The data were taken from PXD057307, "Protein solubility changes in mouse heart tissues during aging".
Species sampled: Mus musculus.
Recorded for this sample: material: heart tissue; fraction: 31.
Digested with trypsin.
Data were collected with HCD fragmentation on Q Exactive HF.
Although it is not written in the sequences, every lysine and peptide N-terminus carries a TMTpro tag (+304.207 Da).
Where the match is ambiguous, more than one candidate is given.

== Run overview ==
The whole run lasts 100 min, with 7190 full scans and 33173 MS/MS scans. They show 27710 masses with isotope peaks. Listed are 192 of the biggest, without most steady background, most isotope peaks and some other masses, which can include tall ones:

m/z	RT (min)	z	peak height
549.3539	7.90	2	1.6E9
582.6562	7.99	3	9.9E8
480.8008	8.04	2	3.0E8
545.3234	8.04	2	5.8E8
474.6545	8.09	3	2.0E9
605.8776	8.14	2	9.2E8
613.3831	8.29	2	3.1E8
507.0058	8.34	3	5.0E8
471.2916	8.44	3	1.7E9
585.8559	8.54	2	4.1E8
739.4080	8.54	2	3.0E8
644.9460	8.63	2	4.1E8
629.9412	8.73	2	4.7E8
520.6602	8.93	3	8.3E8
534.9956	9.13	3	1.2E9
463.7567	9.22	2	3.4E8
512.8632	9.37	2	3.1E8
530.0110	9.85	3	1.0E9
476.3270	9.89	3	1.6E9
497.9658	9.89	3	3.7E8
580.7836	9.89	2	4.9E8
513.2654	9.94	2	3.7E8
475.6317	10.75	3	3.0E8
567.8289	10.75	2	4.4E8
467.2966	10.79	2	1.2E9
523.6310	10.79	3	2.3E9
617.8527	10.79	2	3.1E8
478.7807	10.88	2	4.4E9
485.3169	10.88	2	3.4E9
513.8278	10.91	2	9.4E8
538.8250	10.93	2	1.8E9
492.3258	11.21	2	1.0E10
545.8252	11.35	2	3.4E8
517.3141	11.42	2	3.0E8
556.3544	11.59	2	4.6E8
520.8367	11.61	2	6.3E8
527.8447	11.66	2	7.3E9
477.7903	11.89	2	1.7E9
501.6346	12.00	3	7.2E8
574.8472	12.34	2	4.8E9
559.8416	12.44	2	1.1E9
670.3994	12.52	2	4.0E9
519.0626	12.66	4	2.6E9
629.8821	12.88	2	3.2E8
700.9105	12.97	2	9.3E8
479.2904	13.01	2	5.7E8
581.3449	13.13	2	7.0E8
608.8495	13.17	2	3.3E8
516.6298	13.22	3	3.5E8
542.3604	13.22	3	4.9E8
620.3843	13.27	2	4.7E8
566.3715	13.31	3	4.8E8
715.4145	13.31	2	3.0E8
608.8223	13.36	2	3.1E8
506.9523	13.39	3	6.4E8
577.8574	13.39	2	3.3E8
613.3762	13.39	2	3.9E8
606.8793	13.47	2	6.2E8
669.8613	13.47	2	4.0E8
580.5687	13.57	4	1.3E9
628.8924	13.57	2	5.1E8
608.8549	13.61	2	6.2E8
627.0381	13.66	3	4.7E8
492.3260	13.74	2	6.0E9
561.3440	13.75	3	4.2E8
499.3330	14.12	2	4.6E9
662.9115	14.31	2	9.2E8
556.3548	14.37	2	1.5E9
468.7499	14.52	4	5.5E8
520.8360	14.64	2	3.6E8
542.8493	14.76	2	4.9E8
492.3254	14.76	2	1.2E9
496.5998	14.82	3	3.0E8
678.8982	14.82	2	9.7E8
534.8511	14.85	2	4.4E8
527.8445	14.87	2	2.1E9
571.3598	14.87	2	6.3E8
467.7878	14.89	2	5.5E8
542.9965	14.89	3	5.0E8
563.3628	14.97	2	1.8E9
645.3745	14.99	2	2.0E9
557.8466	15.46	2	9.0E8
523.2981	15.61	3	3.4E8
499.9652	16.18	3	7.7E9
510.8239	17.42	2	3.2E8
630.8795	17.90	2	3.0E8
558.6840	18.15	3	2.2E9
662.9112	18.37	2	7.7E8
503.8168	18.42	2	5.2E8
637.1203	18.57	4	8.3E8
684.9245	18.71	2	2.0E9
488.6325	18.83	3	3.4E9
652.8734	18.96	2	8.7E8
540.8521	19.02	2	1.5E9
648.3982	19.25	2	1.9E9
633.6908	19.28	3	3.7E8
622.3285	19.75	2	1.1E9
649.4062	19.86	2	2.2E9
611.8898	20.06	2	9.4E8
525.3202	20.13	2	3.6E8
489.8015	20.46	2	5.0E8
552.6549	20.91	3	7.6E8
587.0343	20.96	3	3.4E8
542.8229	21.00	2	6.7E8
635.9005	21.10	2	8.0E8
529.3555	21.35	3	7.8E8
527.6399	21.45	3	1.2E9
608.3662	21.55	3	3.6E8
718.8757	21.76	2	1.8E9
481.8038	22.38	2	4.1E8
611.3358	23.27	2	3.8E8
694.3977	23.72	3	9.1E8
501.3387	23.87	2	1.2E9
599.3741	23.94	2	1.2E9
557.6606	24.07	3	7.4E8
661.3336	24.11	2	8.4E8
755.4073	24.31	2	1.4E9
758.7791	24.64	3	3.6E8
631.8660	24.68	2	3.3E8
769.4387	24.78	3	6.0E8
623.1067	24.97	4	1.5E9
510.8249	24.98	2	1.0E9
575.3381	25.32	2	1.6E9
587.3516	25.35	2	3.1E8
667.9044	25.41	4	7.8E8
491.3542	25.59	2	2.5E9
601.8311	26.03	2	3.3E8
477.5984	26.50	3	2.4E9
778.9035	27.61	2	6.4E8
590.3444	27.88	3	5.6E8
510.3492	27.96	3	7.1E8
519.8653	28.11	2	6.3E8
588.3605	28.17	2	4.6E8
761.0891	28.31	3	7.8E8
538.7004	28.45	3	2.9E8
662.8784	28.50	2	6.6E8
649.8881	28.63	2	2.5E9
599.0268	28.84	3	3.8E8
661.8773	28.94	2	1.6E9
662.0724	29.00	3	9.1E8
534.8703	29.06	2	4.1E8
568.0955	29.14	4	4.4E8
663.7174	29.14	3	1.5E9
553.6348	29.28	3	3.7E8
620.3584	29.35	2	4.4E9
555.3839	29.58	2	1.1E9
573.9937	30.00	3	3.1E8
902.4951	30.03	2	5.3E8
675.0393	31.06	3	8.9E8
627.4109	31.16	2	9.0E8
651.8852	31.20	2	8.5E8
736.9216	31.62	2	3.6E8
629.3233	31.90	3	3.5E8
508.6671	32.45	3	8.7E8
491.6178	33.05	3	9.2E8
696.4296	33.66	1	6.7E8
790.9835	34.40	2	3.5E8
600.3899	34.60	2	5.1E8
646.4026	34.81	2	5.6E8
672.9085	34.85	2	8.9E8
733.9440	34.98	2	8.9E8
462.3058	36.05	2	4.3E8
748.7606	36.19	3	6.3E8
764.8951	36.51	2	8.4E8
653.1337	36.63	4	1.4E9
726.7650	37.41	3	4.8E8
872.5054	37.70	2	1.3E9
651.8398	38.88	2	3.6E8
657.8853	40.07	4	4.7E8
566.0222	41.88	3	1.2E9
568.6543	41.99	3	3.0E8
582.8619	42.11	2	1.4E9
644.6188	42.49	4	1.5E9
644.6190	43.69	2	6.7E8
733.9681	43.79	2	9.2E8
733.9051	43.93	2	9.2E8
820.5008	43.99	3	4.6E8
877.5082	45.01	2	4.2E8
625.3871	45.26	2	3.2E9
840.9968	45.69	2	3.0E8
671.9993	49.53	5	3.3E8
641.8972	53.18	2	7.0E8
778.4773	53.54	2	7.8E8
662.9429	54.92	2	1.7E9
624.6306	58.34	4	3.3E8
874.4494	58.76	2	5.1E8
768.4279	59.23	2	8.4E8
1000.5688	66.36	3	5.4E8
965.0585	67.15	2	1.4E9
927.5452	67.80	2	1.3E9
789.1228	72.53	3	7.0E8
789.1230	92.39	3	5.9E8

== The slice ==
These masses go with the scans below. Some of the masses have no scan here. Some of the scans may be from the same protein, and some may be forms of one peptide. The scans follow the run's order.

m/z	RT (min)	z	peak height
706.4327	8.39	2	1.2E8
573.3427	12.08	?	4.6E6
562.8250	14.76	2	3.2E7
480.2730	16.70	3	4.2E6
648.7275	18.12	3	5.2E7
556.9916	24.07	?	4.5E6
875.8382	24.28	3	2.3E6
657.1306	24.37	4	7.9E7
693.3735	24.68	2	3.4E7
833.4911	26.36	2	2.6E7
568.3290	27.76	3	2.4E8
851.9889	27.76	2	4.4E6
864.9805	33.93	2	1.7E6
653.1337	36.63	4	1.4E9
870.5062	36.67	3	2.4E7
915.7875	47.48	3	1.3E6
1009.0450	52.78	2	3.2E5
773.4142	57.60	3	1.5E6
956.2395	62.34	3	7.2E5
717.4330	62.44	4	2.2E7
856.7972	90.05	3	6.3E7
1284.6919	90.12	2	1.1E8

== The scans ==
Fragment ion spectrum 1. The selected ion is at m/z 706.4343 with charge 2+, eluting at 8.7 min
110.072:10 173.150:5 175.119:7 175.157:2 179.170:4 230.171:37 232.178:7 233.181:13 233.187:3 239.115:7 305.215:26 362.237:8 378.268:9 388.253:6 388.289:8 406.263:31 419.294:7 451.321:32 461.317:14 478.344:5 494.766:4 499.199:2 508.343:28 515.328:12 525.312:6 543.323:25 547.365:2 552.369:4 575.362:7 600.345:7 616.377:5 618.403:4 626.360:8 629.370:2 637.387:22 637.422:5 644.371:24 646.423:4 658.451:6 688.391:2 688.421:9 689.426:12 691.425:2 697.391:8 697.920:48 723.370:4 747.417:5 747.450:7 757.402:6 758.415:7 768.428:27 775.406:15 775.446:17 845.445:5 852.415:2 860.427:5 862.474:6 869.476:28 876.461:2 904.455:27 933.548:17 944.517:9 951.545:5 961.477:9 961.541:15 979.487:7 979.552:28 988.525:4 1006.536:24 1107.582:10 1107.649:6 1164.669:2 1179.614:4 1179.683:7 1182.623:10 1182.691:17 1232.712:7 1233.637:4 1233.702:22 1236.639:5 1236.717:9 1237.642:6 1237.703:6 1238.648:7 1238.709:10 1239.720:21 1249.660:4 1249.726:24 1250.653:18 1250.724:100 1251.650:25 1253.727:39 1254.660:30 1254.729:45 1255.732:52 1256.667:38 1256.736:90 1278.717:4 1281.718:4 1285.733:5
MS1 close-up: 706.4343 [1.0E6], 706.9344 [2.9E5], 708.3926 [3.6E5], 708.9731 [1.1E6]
Best candidate: RNAESVK
Conf.: 90%
From: Myosin-6 (Myh6, Q02566) (or a close relative)
Annotation:
  451.321 y1
  637.422 y3
  951.545 y6
  461.317 b1
  575.362 b2
  775.446 b4
  862.474 b5
  961.541 b6
  629.370 b3-NH3
  758.415 b4-NH3
  845.445 b5-NH3
  944.517 b6-NH3
  547.365 a2
  618.403 a3
  747.450 a4
  933.548 a6
  697.920 precursor-NH3²⁺
  305.215 intact tag
Probably co-isolated: THTMEGK, 2+, precursor 706.40. Ions: y2 508.343, b2 543.323, y3 637.387, b3 644.371, y4 768.428, b4 775.406, y5 869.476, b5 904.455, b6 961.477, y6 1006.536

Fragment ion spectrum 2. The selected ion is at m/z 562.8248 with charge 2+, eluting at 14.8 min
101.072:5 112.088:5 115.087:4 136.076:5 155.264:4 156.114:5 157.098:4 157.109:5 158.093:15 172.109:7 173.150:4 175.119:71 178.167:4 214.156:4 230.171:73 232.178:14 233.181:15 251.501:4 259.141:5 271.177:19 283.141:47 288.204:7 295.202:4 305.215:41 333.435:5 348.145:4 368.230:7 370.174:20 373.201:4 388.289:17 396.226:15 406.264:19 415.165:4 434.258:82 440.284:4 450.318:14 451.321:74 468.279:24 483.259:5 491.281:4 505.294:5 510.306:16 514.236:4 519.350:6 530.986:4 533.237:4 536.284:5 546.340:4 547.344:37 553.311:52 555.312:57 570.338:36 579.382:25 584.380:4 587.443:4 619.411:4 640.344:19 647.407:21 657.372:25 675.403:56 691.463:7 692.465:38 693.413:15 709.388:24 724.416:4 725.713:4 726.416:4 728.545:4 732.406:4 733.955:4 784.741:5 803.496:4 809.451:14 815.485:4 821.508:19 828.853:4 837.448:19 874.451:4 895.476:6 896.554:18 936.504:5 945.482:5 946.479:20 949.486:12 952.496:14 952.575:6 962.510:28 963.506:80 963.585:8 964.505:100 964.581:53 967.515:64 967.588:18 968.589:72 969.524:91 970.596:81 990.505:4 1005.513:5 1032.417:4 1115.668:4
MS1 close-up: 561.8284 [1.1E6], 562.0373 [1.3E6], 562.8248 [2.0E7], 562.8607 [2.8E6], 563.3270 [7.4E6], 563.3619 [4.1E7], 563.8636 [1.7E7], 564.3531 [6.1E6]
Best candidate: YSPGQLR
Conf.: 95%
From: Matrix-remodeling-associated protein 7 (Mxra7, Q9CZH7)
Annotation:
  175.119 y1
  288.204 y2
  570.338 y5
  657.372 y6
  468.279 b1
  555.312 b2
  709.388 b4
  837.448 b5
  157.109 y1-H2O
  158.093 y1-NH3
  271.177 y2-NH3
  553.311 y5-NH3
  640.344 y6-NH3
  440.284 a1
  809.451 a5
  101.072 imm Q
  112.088 imm R-NH3
  136.076 imm Y
  305.215 intact tag

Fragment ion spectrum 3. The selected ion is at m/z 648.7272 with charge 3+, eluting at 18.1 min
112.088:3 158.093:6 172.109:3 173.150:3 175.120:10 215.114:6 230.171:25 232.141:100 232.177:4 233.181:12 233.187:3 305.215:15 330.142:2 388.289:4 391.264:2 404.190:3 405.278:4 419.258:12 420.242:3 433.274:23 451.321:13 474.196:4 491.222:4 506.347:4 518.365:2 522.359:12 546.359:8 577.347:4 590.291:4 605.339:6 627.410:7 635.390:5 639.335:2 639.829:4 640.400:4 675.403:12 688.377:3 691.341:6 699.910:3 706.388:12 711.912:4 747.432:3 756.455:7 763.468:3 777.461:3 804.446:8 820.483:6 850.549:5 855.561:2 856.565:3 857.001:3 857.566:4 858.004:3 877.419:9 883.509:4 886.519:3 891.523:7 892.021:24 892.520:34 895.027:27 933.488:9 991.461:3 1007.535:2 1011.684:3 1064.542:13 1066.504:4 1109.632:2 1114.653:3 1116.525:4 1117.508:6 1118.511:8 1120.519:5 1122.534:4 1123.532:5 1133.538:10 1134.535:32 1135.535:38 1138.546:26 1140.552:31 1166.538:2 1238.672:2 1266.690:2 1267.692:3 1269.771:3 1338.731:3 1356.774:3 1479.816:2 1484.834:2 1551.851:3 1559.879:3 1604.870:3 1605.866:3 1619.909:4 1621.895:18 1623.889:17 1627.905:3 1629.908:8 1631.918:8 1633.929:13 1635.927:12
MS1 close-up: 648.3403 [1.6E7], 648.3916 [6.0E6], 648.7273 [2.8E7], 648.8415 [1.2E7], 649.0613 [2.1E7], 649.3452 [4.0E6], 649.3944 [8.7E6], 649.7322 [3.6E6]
Best candidate: QLEEEGKAK
Conf.: 90%
From: Myosin-6 (Myh6, Q02566)
Annotation:
  451.321 y1
  522.359 y2
  1011.684 y4
  506.347 y4²⁺
  1269.771 y6
  635.390 y6²⁺
  699.910 y7²⁺
  756.455 y8²⁺
  433.274 b1
  546.359 b2
  675.403 b3
  804.446 b4
  933.488 b5
  711.912 b7²⁺
  747.432 b8²⁺
  405.278 a1
  518.365 a2
  305.215 intact tag
Probably co-isolated: NWTVSGDGR, 2+, precursor 648.34. Ions: y1 175.120, y2 232.141, y4 404.190, y5 491.222, y6 590.291, b2 605.339, y7 691.341, b3 706.388, y8 877.419, b7 1064.542

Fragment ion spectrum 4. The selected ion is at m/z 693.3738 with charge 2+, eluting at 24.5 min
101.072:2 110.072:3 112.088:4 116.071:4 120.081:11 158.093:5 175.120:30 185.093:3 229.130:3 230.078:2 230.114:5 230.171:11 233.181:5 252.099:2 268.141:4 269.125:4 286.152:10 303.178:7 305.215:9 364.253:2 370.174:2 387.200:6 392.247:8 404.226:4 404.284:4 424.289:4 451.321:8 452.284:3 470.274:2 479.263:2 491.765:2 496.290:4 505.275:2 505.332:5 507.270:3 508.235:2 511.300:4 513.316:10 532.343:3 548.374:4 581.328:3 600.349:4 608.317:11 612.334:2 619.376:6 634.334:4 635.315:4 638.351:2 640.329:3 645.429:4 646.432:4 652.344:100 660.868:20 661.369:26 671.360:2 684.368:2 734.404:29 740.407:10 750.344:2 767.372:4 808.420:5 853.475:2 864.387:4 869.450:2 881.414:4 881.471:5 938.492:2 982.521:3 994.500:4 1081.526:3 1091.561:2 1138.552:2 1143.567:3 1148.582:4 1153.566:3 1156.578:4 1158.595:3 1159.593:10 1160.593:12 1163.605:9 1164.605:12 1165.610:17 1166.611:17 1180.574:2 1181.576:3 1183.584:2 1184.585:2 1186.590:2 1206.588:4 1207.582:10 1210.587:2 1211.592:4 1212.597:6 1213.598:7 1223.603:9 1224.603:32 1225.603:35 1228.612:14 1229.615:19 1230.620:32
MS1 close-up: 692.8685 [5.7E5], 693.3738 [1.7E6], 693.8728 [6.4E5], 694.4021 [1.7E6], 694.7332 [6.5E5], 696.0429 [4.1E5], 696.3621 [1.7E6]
Best candidate: SLNDFTTQR
Conf.: 99%
From: Myosin-6 (Myh6, Q02566)
Annotation:
  175.120 y1
  303.178 y2
  404.226 y3
  505.275 y4
  652.344 y5
  767.372 y6
  881.414 y7
  994.500 y8
  392.247 b1
  505.332 b2
  619.376 b3
  734.404 b4
  881.471 b5
  982.521 b6
  158.093 y1-NH3
  286.152 y2-NH3
  387.200 y3-NH3
  634.334 y5-H2O
  635.315 y5-NH3
  750.344 y6-NH3
  864.387 y7-NH3
  364.253 a1
  853.475 a5
  684.368 precursor-H2O²⁺
  101.072 imm Q
  112.088 imm R-NH3
  120.081 imm F
  305.215 intact tag

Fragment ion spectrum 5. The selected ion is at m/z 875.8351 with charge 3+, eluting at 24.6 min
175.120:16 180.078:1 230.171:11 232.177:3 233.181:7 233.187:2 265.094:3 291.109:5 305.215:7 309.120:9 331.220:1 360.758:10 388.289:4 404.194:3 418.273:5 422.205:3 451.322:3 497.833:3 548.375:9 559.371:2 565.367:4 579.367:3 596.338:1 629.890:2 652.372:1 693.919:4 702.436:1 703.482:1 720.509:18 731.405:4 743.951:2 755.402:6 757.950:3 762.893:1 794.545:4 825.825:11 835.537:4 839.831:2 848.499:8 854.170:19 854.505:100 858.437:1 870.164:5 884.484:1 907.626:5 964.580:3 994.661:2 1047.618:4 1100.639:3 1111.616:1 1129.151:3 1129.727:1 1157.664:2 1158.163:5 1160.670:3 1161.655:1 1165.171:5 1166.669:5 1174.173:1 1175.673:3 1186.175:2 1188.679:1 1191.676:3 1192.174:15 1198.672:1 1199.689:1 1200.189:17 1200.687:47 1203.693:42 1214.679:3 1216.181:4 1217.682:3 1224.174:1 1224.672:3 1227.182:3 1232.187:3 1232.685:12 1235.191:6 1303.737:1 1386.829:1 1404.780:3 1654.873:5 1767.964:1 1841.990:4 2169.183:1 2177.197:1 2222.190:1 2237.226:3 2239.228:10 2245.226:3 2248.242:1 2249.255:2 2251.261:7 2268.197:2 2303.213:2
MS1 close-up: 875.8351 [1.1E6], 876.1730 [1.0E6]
Best candidate: GKLSYTQQM[+15.9949]EDLKR
Conf.: 99%
From: Myosin-6 (Myh6, Q02566)
Annotation:
  175.120 y1
  720.509 y3
  360.758 y3²⁺
  835.537 y4
  418.273 y4²⁺
  964.580 y5
  1111.616 y6
  794.545 b2
  907.626 b3
  994.661 b4
  497.833 b4²⁺
  579.367 b5²⁺
  629.890 b6²⁺
  1386.829 b7
  693.919 b7²⁺
  757.950 b8²⁺
  703.482 y3-NH3
  1047.618 y6-CH4SO
  1175.673 y7-CH4SO
  1303.737 y8-CH4SO
  1404.780 y9-CH4SO
  1654.873 y11-CH4SO
  1767.964 y12-CH4SO
  1841.990 b11-CH4SO
  1217.682 b13-NH3²⁺
  854.505 precursor-CH4SO³⁺
  870.164 precursor-NH3³⁺
  305.215 intact tag

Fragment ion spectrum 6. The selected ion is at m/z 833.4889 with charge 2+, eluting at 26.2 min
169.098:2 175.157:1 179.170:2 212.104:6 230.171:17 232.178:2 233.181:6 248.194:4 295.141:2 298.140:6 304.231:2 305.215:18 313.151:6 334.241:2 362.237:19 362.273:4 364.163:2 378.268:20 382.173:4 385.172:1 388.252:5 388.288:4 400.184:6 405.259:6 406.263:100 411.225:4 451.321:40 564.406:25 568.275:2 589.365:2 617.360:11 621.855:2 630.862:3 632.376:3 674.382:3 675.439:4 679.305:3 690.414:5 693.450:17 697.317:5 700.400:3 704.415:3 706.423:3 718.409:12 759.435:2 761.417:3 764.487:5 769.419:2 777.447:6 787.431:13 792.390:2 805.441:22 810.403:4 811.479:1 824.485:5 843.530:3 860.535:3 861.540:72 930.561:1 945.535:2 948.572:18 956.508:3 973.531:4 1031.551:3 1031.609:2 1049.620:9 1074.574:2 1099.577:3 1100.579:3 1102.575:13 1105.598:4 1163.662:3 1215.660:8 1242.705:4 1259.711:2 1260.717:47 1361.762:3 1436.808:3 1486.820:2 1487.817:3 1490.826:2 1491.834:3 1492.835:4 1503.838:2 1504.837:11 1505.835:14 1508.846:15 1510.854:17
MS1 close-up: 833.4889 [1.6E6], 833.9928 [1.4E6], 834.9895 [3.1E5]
Best candidate: TPNTSPAELK
Conf.: 99%
From: Vitamin D-binding protein (Gc, P21614)
Annotation:
  451.321 y1
  564.406 y2
  693.450 y3
  764.487 y4
  861.540 y5
  948.572 y6
  1049.620 y7
  1163.662 y8
  1260.717 y9
  630.862 y9²⁺
  406.263 b1
  617.360 b3
  718.409 b4
  805.441 b5
  973.531 b7
  1102.575 b8
  1215.660 b9
  675.439 y3-H2O
  843.530 y5-H2O
  930.561 y6-H2O
  1031.609 y7-H2O
  1242.705 y9-H2O
  621.855 y9-H2O²⁺
  700.400 b4-H2O
  787.431 b5-H2O
  956.508 b7-NH3
  378.268 a1
  589.365 a3
  690.414 a4
  777.447 a5
  945.535 a7
  1074.574 a8
  824.485 precursor-H2O²⁺
  169.098 internal PA
  212.104 internal PN
  295.141 internal PNT-H2O
  298.140 internal PAE
  313.151 internal PNT
  385.172 internal SPAE
  400.184 internal PNTS
  411.225 internal PAEL
  568.275 internal PNTSPA
  305.215 intact tag

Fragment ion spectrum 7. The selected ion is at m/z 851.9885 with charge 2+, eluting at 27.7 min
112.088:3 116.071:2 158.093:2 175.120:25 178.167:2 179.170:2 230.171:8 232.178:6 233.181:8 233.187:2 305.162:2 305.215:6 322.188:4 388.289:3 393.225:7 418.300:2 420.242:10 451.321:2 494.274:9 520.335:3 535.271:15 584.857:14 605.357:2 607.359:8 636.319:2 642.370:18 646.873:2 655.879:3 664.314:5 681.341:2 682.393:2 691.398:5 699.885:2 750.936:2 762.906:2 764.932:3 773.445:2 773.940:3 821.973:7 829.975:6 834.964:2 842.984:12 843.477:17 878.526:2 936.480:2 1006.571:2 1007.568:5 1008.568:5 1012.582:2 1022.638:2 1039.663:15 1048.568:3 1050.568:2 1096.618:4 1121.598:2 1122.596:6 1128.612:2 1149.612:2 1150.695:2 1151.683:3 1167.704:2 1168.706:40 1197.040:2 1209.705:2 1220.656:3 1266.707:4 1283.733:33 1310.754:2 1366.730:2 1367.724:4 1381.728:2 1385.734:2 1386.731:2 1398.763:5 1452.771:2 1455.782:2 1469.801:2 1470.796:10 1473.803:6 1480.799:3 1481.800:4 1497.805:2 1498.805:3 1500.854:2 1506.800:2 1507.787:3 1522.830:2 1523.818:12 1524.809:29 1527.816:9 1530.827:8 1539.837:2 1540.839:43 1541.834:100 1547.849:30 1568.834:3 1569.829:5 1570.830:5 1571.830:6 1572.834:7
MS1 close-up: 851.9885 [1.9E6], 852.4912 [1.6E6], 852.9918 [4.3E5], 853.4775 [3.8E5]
Best candidate: DDEKLTAFR
Conf.: 99%
From: NADH dehydrogenase [ubiquinone] 1 beta subcomplex subunit 1 (Ndufb1, P0DN34)
Annotation:
  175.120 y1
  322.188 y2
  393.225 y3
  494.274 y4
  607.359 y5
  1039.663 y6
  520.335 y6²⁺
  1168.706 y7
  584.857 y7²⁺
  1283.733 y8
  642.370 y8²⁺
  420.242 b1
  535.271 b2
  664.314 b3
  1096.618 b4
  1209.705 b5
  605.357 b5²⁺
  1310.754 b6
  655.879 b6²⁺
  691.398 b7²⁺
  764.932 b8²⁺
  158.093 y1-NH3
  305.162 y2-NH3
  1022.638 y6-NH3
  1150.695 y7-H2O
  1151.683 y7-NH3
  1266.707 y8-NH3
  646.873 b6-H2O²⁺
  682.393 b7-H2O²⁺
  636.319 a3
  842.984 precursor-H2O²⁺
  843.477 precursor-NH3²⁺
  112.088 imm R-NH3
  305.215 intact tag

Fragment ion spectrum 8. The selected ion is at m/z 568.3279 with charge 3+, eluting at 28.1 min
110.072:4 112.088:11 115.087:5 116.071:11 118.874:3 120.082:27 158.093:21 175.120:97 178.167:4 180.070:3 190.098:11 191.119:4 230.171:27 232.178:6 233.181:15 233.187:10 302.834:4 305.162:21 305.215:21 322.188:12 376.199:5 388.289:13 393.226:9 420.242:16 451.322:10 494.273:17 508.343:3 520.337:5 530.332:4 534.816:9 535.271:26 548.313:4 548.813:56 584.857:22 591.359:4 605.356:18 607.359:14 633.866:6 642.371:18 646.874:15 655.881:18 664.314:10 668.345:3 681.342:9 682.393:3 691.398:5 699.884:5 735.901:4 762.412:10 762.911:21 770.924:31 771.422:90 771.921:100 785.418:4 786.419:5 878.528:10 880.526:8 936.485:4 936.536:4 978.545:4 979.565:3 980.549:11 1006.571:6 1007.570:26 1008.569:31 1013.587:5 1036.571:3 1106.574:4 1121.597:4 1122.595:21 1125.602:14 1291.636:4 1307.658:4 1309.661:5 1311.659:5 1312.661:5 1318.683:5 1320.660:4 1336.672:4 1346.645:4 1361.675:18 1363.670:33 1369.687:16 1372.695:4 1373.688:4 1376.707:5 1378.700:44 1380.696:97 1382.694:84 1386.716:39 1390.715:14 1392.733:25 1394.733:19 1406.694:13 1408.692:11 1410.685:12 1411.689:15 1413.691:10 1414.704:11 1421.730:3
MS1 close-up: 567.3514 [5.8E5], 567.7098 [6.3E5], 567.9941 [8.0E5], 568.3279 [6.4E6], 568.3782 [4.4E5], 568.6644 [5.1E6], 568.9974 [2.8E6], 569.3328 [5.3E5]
The same neutral mass as scan 7, at another charge and at about the same time. Shared peaks include that scan's y1, y2, y3, y4, y5, y6²⁺, y7²⁺ and y8²⁺.
Best candidate: DDEKLTAFR
Conf.: 99%
From: NADH dehydrogenase [ubiquinone] 1 beta subcomplex subunit 1 (Ndufb1, P0DN34)
Annotation:
  175.120 y1
  322.188 y2
  393.226 y3
  494.273 y4
  607.359 y5
  520.337 y6²⁺
  584.857 y7²⁺
  642.371 y8²⁺
  420.242 b1
  535.271 b2
  664.314 b3
  548.813 b4²⁺
  605.356 b5²⁺
  655.881 b6²⁺
  691.398 b7²⁺
  158.093 y1-NH3
  305.162 y2-NH3
  376.199 y3-NH3
  646.874 b6-H2O²⁺
  682.393 b7-H2O²⁺
  112.088 imm R-NH3
  120.082 imm F
  305.215 intact tag

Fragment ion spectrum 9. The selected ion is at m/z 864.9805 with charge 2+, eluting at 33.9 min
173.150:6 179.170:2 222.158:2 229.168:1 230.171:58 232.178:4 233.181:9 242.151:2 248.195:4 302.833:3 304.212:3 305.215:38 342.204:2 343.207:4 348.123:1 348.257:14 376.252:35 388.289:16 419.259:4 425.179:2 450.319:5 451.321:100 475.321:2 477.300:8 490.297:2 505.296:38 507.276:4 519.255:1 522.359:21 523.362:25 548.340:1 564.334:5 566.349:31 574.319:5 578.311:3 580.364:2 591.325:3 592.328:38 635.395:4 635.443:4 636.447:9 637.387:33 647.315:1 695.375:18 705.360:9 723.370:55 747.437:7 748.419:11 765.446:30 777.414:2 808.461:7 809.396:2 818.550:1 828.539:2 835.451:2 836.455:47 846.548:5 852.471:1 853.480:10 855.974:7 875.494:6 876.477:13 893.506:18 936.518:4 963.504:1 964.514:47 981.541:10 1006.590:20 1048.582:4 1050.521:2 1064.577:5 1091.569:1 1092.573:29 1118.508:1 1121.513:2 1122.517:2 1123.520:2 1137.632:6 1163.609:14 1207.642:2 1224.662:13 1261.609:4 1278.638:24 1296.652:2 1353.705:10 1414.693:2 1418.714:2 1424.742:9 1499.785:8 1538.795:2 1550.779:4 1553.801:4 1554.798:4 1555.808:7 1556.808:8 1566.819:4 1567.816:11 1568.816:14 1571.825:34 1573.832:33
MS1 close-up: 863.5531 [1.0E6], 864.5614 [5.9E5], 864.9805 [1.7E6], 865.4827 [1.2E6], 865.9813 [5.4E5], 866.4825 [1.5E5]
Best candidate: AESMLQQADK
Conf.: 99%
From: Plastin-3 (Pls3, Q99K51)
Annotation:
  451.321 y1
  566.349 y2
  637.387 y3
  765.446 y4
  893.506 y5
  1006.590 y6
  1137.632 y7
  1224.662 y8
  1353.705 y9
  376.252 b1
  505.296 b2
  592.328 b3
  723.370 b4
  836.455 b5
  964.514 b6
  1092.573 b7
  1163.609 b8
  1278.638 b9
  548.340 y2-H2O
  747.437 y4-H2O
  748.419 y4-NH3
  875.494 y5-H2O
  876.477 y5-NH3
  1207.642 y8-NH3
  574.319 b3-H2O
  705.360 b4-H2O
  1261.609 b9-NH3
  348.257 a1
  477.300 a2
  564.334 a3
  695.375 a4
  808.461 a5
  936.518 a6
  1064.577 a7
  855.974 precursor-H2O²⁺
  242.151 internal LQ
  348.123 internal ESM
  305.215 intact tag

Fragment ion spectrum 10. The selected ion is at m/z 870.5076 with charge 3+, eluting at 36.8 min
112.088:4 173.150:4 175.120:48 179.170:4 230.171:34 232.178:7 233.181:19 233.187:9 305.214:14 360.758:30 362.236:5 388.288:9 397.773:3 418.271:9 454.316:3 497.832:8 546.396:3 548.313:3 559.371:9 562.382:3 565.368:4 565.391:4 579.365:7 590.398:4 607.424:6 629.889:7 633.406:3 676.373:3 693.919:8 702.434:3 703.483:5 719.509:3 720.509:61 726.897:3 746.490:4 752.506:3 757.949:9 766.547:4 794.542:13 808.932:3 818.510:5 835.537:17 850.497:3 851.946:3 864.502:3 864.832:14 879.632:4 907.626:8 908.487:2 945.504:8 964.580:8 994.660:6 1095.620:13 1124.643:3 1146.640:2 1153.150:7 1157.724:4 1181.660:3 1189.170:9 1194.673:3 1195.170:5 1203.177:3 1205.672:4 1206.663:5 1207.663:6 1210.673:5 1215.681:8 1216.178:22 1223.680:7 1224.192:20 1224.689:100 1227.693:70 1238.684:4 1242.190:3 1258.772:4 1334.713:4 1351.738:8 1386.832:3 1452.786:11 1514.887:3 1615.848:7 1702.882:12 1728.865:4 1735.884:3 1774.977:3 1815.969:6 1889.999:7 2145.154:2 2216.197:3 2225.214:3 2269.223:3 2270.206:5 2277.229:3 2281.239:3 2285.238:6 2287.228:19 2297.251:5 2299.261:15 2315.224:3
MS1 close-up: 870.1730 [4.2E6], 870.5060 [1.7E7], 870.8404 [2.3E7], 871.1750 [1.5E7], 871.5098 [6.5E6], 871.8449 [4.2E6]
Compared with scan 5, the neutral mass is about 15.98 Da lighter. The peaks in common include scan 5's b7²⁺, b8²⁺, y1, y3, y3²⁺, y4, y4²⁺ and y5. Moved by the same mass: that scan's y6 to 1095.620.
Best candidate: GKLSYTQQMEDLKR
Conf.: 99%
From: Myosin-6 (Myh6, Q02566)
Annotation:
  175.120 y1
  607.424 y2
  720.509 y3
  360.758 y3²⁺
  835.537 y4
  418.271 y4²⁺
  964.580 y5
  1095.620 y6
  548.313 y6²⁺
  1223.680 y7
  1351.738 y8
  676.373 y8²⁺
  1452.786 y9
  726.897 y9²⁺
  1615.848 y10
  1702.882 y11
  851.946 y11²⁺
  1815.969 y12
  908.487 y12²⁺
  1124.643 y13²⁺
  362.236 b1
  794.542 b2
  397.773 b2²⁺
  907.626 b3
  454.316 b3²⁺
  994.660 b4
  497.832 b4²⁺
  1157.724 b5
  579.365 b5²⁺
  1258.772 b6
  629.889 b6²⁺
  1386.832 b7
  693.919 b7²⁺
  1514.887 b8
  757.949 b8²⁺
  1774.977 b10
  1889.999 b11
  945.504 b11²⁺
  590.398 y2-NH3
  703.483 y3-NH3
  818.510 y4-NH3
  1205.672 y7-H2O
  1206.663 y7-NH3
  1334.713 y8-NH3
  766.547 a2
  879.632 a3
  864.502 precursor-H2O³⁺
  864.832 precursor-NH3³⁺
  546.396 internal KL
  112.088 imm R-NH3
  305.214 intact tag
  1207.663 y7-NH3 13C

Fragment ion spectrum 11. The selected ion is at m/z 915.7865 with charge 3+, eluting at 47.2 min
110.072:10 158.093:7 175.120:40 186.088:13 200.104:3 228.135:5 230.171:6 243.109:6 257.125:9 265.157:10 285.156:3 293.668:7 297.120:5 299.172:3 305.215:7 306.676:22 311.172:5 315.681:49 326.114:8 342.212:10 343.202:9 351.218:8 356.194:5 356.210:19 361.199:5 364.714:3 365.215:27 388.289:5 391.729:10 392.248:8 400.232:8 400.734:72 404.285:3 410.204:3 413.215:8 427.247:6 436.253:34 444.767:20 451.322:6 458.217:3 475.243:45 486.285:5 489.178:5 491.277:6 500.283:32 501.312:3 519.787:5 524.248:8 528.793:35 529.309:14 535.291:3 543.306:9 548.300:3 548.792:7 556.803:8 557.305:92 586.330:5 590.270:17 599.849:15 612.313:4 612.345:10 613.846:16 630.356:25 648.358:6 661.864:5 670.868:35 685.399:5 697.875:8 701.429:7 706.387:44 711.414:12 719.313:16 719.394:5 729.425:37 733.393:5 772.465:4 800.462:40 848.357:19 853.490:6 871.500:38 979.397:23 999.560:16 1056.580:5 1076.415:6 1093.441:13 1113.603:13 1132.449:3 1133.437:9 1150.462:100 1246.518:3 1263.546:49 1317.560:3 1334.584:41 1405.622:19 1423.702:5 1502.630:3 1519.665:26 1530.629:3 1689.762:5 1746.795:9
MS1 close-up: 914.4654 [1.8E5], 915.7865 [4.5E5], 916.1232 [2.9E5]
Best candidate: SHTVAAQGGINAALGNMEEDNWR
Conf.: 99%
From: Succinate dehydrogenase [ubiquinone] flavoprotein subunit, mitochondrial (Sdha, Q8K2B3)
Annotation:
  175.120 y1
  361.199 y2
  475.243 y3
  590.270 y4
  719.313 y5
  848.357 y6
  979.397 y7
  1093.441 y8
  1150.462 y9
  1263.546 y10
  1334.584 y11
  1405.622 y12
  1519.665 y13
  1689.762 y15
  1746.795 y16
  392.248 b1
  529.309 b2
  265.157 b2²⁺
  630.356 b3
  315.681 b3²⁺
  729.425 b4
  365.215 b4²⁺
  800.462 b5
  400.734 b5²⁺
  871.500 b6
  436.253 b6²⁺
  999.560 b7
  500.283 b7²⁺
  1056.580 b8
  528.793 b8²⁺
  1113.603 b9
  557.305 b9²⁺
  613.846 b10²⁺
  670.868 b11²⁺
  706.387 b12²⁺
  158.093 y1-NH3
  458.217 y3-NH3
  1076.415 y8-NH3
  1132.449 y9-H2O
  1133.437 y9-NH3
  1246.518 y10-NH3
  1317.560 y11-NH3
  1502.630 y13-NH3
  612.345 b3-H2O
  306.676 b3-H2O²⁺
  711.414 b4-H2O
  356.210 b4-H2O²⁺
  391.729 b5-H2O²⁺
  853.490 b6-H2O
  427.247 b6-H2O²⁺
  491.277 b7-H2O²⁺
  519.787 b8-H2O²⁺
  548.300 b9-H2O²⁺
  548.792 b9-NH3²⁺
  661.864 b11-H2O²⁺
  697.875 b12-NH3²⁺
  733.393 b13-NH3²⁺
  501.312 a2
  701.429 a4
  772.465 a5
  186.088 internal QG
  200.104 internal AQ
  228.135 internal IN
  243.109 internal QGG
  257.125 internal AQG
  285.156 internal GIN
  299.172 internal INA
  343.202 internal TVAA
  356.194 internal QGGI
  110.072 imm H
  305.215 intact tag

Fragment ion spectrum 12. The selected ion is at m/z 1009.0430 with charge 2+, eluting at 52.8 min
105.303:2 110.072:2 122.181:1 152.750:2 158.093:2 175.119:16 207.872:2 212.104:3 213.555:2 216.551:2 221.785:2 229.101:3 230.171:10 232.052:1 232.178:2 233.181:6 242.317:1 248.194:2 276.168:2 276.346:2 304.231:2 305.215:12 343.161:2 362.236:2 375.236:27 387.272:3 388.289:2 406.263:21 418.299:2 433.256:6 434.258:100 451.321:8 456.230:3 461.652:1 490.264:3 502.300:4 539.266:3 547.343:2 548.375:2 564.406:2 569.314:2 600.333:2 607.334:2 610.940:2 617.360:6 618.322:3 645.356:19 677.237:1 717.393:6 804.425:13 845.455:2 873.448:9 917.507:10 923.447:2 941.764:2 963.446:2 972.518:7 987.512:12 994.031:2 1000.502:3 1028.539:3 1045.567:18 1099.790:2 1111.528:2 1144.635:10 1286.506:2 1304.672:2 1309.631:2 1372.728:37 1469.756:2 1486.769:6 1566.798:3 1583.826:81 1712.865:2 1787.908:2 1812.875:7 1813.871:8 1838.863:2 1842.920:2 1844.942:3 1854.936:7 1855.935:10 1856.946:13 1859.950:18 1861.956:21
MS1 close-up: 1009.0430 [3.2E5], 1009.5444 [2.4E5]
Best candidate: EPNPMVQLSVQDVTR
Conf.: 99%
From: Extended synaptotagmin-1 (Esyt1, Q3U7R1)
Annotation:
  175.119 y1
  276.168 y2
  375.236 y3
  490.264 y4
  618.322 y5
  717.393 y6
  804.425 y7
  917.507 y8
  1045.567 y9
  1144.635 y10
  1372.728 y12
  1486.769 y13
  1583.826 y14
  434.258 b1
  645.356 b3
  873.448 b5
  972.518 b6
  158.093 y1-NH3
  1028.539 y9-NH3
  1469.756 y13-NH3
  1566.798 y14-NH3
  406.263 a1
  617.360 a3
  845.455 a5
  212.104 internal PN
  229.101 internal PM
  343.161 internal VQD
  456.230 internal PMVQ
  539.266 internal PNPMV
  569.314 internal PMVQL
  305.215 intact tag

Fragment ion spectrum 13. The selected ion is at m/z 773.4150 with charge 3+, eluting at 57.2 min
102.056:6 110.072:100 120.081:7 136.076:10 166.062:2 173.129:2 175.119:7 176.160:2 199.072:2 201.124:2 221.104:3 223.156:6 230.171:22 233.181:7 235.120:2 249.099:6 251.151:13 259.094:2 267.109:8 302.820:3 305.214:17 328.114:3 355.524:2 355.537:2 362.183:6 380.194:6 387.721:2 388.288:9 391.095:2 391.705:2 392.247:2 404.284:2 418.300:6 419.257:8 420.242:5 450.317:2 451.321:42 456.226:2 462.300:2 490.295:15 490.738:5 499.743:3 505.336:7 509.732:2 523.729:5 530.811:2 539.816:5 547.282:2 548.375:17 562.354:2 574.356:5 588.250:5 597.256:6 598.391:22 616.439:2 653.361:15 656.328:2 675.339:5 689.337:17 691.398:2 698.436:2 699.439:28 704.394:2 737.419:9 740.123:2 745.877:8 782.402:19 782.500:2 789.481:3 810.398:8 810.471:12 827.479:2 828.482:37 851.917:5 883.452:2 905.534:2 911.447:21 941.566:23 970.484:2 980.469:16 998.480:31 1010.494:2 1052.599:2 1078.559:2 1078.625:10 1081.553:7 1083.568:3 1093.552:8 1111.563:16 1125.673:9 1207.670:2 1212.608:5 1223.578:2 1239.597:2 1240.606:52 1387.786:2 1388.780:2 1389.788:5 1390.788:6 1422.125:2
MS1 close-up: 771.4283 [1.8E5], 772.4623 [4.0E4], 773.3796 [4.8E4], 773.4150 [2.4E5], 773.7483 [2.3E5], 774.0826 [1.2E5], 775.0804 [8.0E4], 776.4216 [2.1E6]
Best candidate: NAYEESLEHLETFK
Conf.: 99%
From: Myosin-6 (Myh6, Q02566) (or a close relative)
Annotation:
  451.321 y1
  598.391 y2
  699.439 y3
  828.482 y4
  941.566 y5
  1078.625 y6
  539.816 y6²⁺
  1207.670 y7
  704.394 y9²⁺
  419.257 b1
  490.295 b2
  653.361 b3
  782.402 b4
  911.447 b5
  998.480 b6
  1111.563 b7
  1240.606 b8
  689.337 b9²⁺
  745.877 b10²⁺
  810.398 b11²⁺
  810.471 y4-H2O
  530.811 y6-H2O²⁺
  980.469 b6-H2O
  1093.552 b7-H2O
  1223.578 b8-NH3
  851.917 b12-H2O²⁺
  462.300 a2
  883.452 a5
  970.484 a6
  1083.568 a7
  1212.608 a8
  173.129 internal SL-CO
  201.124 internal SL
  223.156 internal HL-CO
  249.099 internal EH-H2O
  251.151 internal HL
  259.094 internal EE
  267.109 internal EH
  362.183 internal LEH-H2O
  380.194 internal LEH
  102.056 imm E
  110.072 imm H
  120.081 imm F
  136.076 imm Y
  305.214 intact tag

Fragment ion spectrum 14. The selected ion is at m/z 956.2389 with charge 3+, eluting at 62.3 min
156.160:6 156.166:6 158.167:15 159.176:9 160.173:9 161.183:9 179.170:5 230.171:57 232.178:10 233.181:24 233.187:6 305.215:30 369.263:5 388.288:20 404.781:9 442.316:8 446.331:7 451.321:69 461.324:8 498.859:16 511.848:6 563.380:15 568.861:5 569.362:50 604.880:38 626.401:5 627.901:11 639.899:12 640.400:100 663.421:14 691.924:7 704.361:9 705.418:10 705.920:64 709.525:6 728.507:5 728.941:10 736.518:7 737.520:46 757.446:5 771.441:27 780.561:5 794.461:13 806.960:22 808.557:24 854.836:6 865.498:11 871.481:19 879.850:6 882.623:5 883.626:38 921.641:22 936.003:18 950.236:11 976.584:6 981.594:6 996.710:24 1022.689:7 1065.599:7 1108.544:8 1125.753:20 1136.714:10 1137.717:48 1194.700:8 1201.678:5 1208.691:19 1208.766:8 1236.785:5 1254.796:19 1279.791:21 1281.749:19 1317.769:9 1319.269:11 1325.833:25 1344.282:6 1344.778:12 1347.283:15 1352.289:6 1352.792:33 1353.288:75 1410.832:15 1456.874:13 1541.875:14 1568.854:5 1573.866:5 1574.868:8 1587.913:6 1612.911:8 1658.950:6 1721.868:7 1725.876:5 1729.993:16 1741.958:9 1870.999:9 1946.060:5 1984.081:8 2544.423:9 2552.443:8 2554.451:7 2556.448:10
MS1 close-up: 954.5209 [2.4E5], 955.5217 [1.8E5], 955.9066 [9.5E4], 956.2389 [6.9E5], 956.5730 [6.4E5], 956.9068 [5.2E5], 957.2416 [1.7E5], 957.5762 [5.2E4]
Best candidate: KAITDAAMMAEELKK
Conf.: 99%
From: Myosin-6 (Myh6, Q02566) (or a close relative)
Annotation:
  451.321 y1
  883.626 y2
  442.316 y2²⁺
  996.710 y3
  498.859 y3²⁺
  1125.753 y4
  563.380 y4²⁺
  1254.796 y5
  627.901 y5²⁺
  1325.833 y6
  663.421 y6²⁺
  1456.874 y7
  728.941 y7²⁺
  1587.913 y8
  794.461 y8²⁺
  1658.950 y9
  1729.993 y10
  865.498 y10²⁺
  1946.060 y12
  1065.599 y14²⁺
  737.520 b1
  369.263 b1²⁺
  808.557 b2
  404.781 b2²⁺
  921.641 b3
  461.324 b3²⁺
  1022.689 b4
  511.848 b4²⁺
  1137.717 b5
  569.362 b5²⁺
  604.880 b6²⁺
  1279.791 b7
  640.400 b7²⁺
  1410.832 b8
  705.920 b8²⁺
  1541.875 b9
  771.441 b9²⁺
  1612.911 b10
  806.960 b10²⁺
  1741.958 b11
  871.481 b11²⁺
  1870.999 b12
  936.003 b12²⁺
  1984.081 b13
  1208.691 b14²⁺
  1236.785 y5-H2O
  709.525 a1
  780.561 a2
  950.236 precursor-H2O³⁺
  305.215 intact tag

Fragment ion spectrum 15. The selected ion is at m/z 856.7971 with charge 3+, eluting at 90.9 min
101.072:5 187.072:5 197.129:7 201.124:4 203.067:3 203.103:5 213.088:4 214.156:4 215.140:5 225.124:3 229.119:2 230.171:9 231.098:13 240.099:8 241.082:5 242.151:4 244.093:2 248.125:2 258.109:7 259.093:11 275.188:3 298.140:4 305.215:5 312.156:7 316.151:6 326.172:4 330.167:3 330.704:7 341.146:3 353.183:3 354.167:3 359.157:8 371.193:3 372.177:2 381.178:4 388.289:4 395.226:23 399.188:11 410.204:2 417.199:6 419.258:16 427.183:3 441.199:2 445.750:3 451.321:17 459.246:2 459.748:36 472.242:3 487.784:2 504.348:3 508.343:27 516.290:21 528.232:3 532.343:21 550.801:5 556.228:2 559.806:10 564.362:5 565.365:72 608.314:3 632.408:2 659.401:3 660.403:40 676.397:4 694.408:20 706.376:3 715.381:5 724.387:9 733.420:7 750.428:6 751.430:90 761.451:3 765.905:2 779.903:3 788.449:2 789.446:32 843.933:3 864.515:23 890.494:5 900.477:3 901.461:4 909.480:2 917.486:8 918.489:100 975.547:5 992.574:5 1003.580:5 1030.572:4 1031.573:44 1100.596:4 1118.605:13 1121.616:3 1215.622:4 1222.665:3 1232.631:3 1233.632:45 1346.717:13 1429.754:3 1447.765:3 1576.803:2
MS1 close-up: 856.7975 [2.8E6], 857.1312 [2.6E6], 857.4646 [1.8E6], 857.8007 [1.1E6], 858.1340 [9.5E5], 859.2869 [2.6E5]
Best candidate: NLQEEISDLTEQLGEGGK
Conf.: 99%
From: Myosin-6 (Myh6, Q02566)
Annotation:
  451.321 y1
  508.343 y2
  565.365 y3
  694.408 y4
  751.430 y5
  864.515 y6
  992.574 y7
  1121.616 y8
  1222.665 y9
  419.258 b1
  532.343 b2
  660.403 b3
  789.446 b4
  918.489 b5
  1031.573 b6
  1118.605 b7
  1233.632 b8
  1346.717 b9
  1447.765 b10
  1576.803 b11
  676.397 y4-H2O
  733.420 y5-H2O
  975.547 y7-NH3
  487.784 y7-H2O²⁺
  900.477 b5-H2O
  901.461 b5-NH3
  1100.596 b7-H2O
  1215.622 b8-H2O
  1429.754 b10-H2O
  504.348 a2
  632.408 a3
  761.451 a4
  890.494 a5
  1003.580 a6
  187.072 internal GE
  197.129 internal LT-H2O
  201.124 internal IS
  203.067 internal SD
  203.103 internal TE-CO
  213.088 internal TE-H2O
  214.156 internal LQ-CO
  215.140 internal LT
  229.119 internal DL
  231.098 internal TE
  240.099 internal QE-H2O
  241.082 internal EE-H2O
  242.151 internal LQ
  244.093 internal GEG
  258.109 internal QE
  259.093 internal EE
  298.140 internal ISD-H2O
  312.156 internal EIS-H2O
  316.151 internal ISD
  330.167 internal EIS
  341.146 internal TEQ-H2O
  353.183 internal LQE-H2O
  354.167 internal EEI-H2O
  359.157 internal TEQ
  371.193 internal LQE
  372.177 internal EEI
  417.199 internal SDLT
  472.242 internal LTEQ
  101.072 imm Q
  305.215 intact tag

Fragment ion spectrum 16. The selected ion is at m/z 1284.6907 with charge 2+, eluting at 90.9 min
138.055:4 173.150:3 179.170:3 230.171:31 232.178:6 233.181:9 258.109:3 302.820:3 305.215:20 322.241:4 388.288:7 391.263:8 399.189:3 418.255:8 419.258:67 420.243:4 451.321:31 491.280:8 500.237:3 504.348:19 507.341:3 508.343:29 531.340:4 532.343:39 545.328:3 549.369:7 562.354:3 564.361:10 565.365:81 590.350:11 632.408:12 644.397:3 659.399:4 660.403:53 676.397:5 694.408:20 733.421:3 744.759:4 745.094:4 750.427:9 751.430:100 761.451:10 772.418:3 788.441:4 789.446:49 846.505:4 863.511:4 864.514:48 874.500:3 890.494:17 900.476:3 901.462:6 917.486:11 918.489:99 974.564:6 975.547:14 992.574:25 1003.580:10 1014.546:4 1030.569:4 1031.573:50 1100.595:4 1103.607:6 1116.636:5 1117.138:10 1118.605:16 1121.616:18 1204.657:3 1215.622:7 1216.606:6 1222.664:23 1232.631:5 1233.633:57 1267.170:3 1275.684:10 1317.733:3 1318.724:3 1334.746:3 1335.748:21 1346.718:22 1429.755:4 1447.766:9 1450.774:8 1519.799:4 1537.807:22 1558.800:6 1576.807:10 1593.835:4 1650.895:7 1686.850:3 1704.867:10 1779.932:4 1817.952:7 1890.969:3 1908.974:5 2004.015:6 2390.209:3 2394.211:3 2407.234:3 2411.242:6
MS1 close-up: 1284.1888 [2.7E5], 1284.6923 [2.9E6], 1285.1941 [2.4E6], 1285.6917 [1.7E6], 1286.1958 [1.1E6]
The same neutral mass as scan 15, in a different charge state and at about the same time. Shared peaks include scan 15's y2, y3, y4, y5, y6, y7, y8 and y9.
Best candidate: NLQEEISDLTEQLGEGGK
Conf.: 99%
From: Myosin-6 (Myh6, Q02566)
Annotation:
  451.321 y1
  508.343 y2
  565.365 y3
  694.408 y4
  751.430 y5
  864.514 y6
  992.574 y7
  1121.616 y8
  1222.664 y9
  1335.748 y10
  1450.774 y11
  1537.807 y12
  1650.895 y13
  1779.932 y14
  1908.974 y15
  419.258 b1
  532.343 b2
  660.403 b3
  789.446 b4
  918.489 b5
  1031.573 b6
  1118.605 b7
  1233.633 b8
  1346.718 b9
  1447.766 b10
  1576.807 b11
  1704.867 b12
  1817.952 b13
  2004.015 b15
  676.397 y4-H2O
  733.421 y5-H2O
  846.505 y6-H2O
  974.564 y7-H2O
  975.547 y7-NH3
  1103.607 y8-H2O
  1204.657 y9-H2O
  1317.733 y10-H2O
  1318.724 y10-NH3
  1519.799 y12-H2O
  1890.969 y15-H2O
  772.418 b4-NH3
  900.476 b5-H2O
  901.462 b5-NH3
  1014.546 b6-NH3
  1100.595 b7-H2O
  1215.622 b8-H2O
  1216.606 b8-NH3
  1429.755 b10-H2O
  1558.800 b11-H2O
  1686.850 b12-H2O
  391.263 a1
  504.348 a2
  632.408 a3
  761.451 a4
  890.494 a5
  1003.580 a6
  1275.684 precursor-H2O²⁺
  258.109 internal QE
  500.237 internal LQEE
  305.215 intact tag

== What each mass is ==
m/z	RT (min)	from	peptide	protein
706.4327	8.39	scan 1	RNAESVK	Myh6 (or a close relative)
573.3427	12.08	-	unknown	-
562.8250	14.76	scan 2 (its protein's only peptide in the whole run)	YSPGQLR	Mxra7 (rests on one peptide)
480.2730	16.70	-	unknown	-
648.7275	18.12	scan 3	QLEEEGKAK	Myh6
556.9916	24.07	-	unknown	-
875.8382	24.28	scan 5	GKLSYTQQM[+15.9949]EDLKR	Myh6
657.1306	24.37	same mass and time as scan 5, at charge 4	GKLSYTQQM[+15.9949]EDLKR	Myh6
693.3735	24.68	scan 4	SLNDFTTQR	Myh6
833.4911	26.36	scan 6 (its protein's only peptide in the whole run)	TPNTSPAELK	Gc (rests on one peptide)
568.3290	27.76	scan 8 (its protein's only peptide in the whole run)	DDEKLTAFR	Ndufb1 (rests on one peptide)
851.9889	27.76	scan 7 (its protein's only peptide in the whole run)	DDEKLTAFR	Ndufb1 (rests on one peptide)
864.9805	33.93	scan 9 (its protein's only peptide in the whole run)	AESMLQQADK	Pls3 (rests on one peptide)
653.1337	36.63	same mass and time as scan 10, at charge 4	GKLSYTQQMEDLKR	Myh6
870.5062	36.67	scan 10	GKLSYTQQMEDLKR	Myh6
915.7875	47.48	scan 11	SHTVAAQGGINAALGNMEEDNWR	Sdha
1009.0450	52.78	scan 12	EPNPMVQLSVQDVTR	Esyt1
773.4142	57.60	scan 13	NAYEESLEHLETFK	Myh6 (or a close relative)
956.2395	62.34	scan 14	KAITDAAMMAEELKK	Myh6 (or a close relative)
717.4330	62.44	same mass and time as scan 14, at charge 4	KAITDAAMMAEELKK	Myh6 (or a close relative)
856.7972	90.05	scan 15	NLQEEISDLTEQLGEGGK	Myh6
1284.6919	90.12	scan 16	NLQEEISDLTEQLGEGGK	Myh6

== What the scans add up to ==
- Scans 1, 3, 4, 5, 10, 13, 14, 15 and 16: 7 peptides of Myosin-6 (Myh6, Q02566). These scans cover residues 1271-1279, 1306-1328, 1488-1501, 1506-1523, 1759-1773 and 1834-1840 of its 1938 residues. 3 of the peptides could also come from a close relative.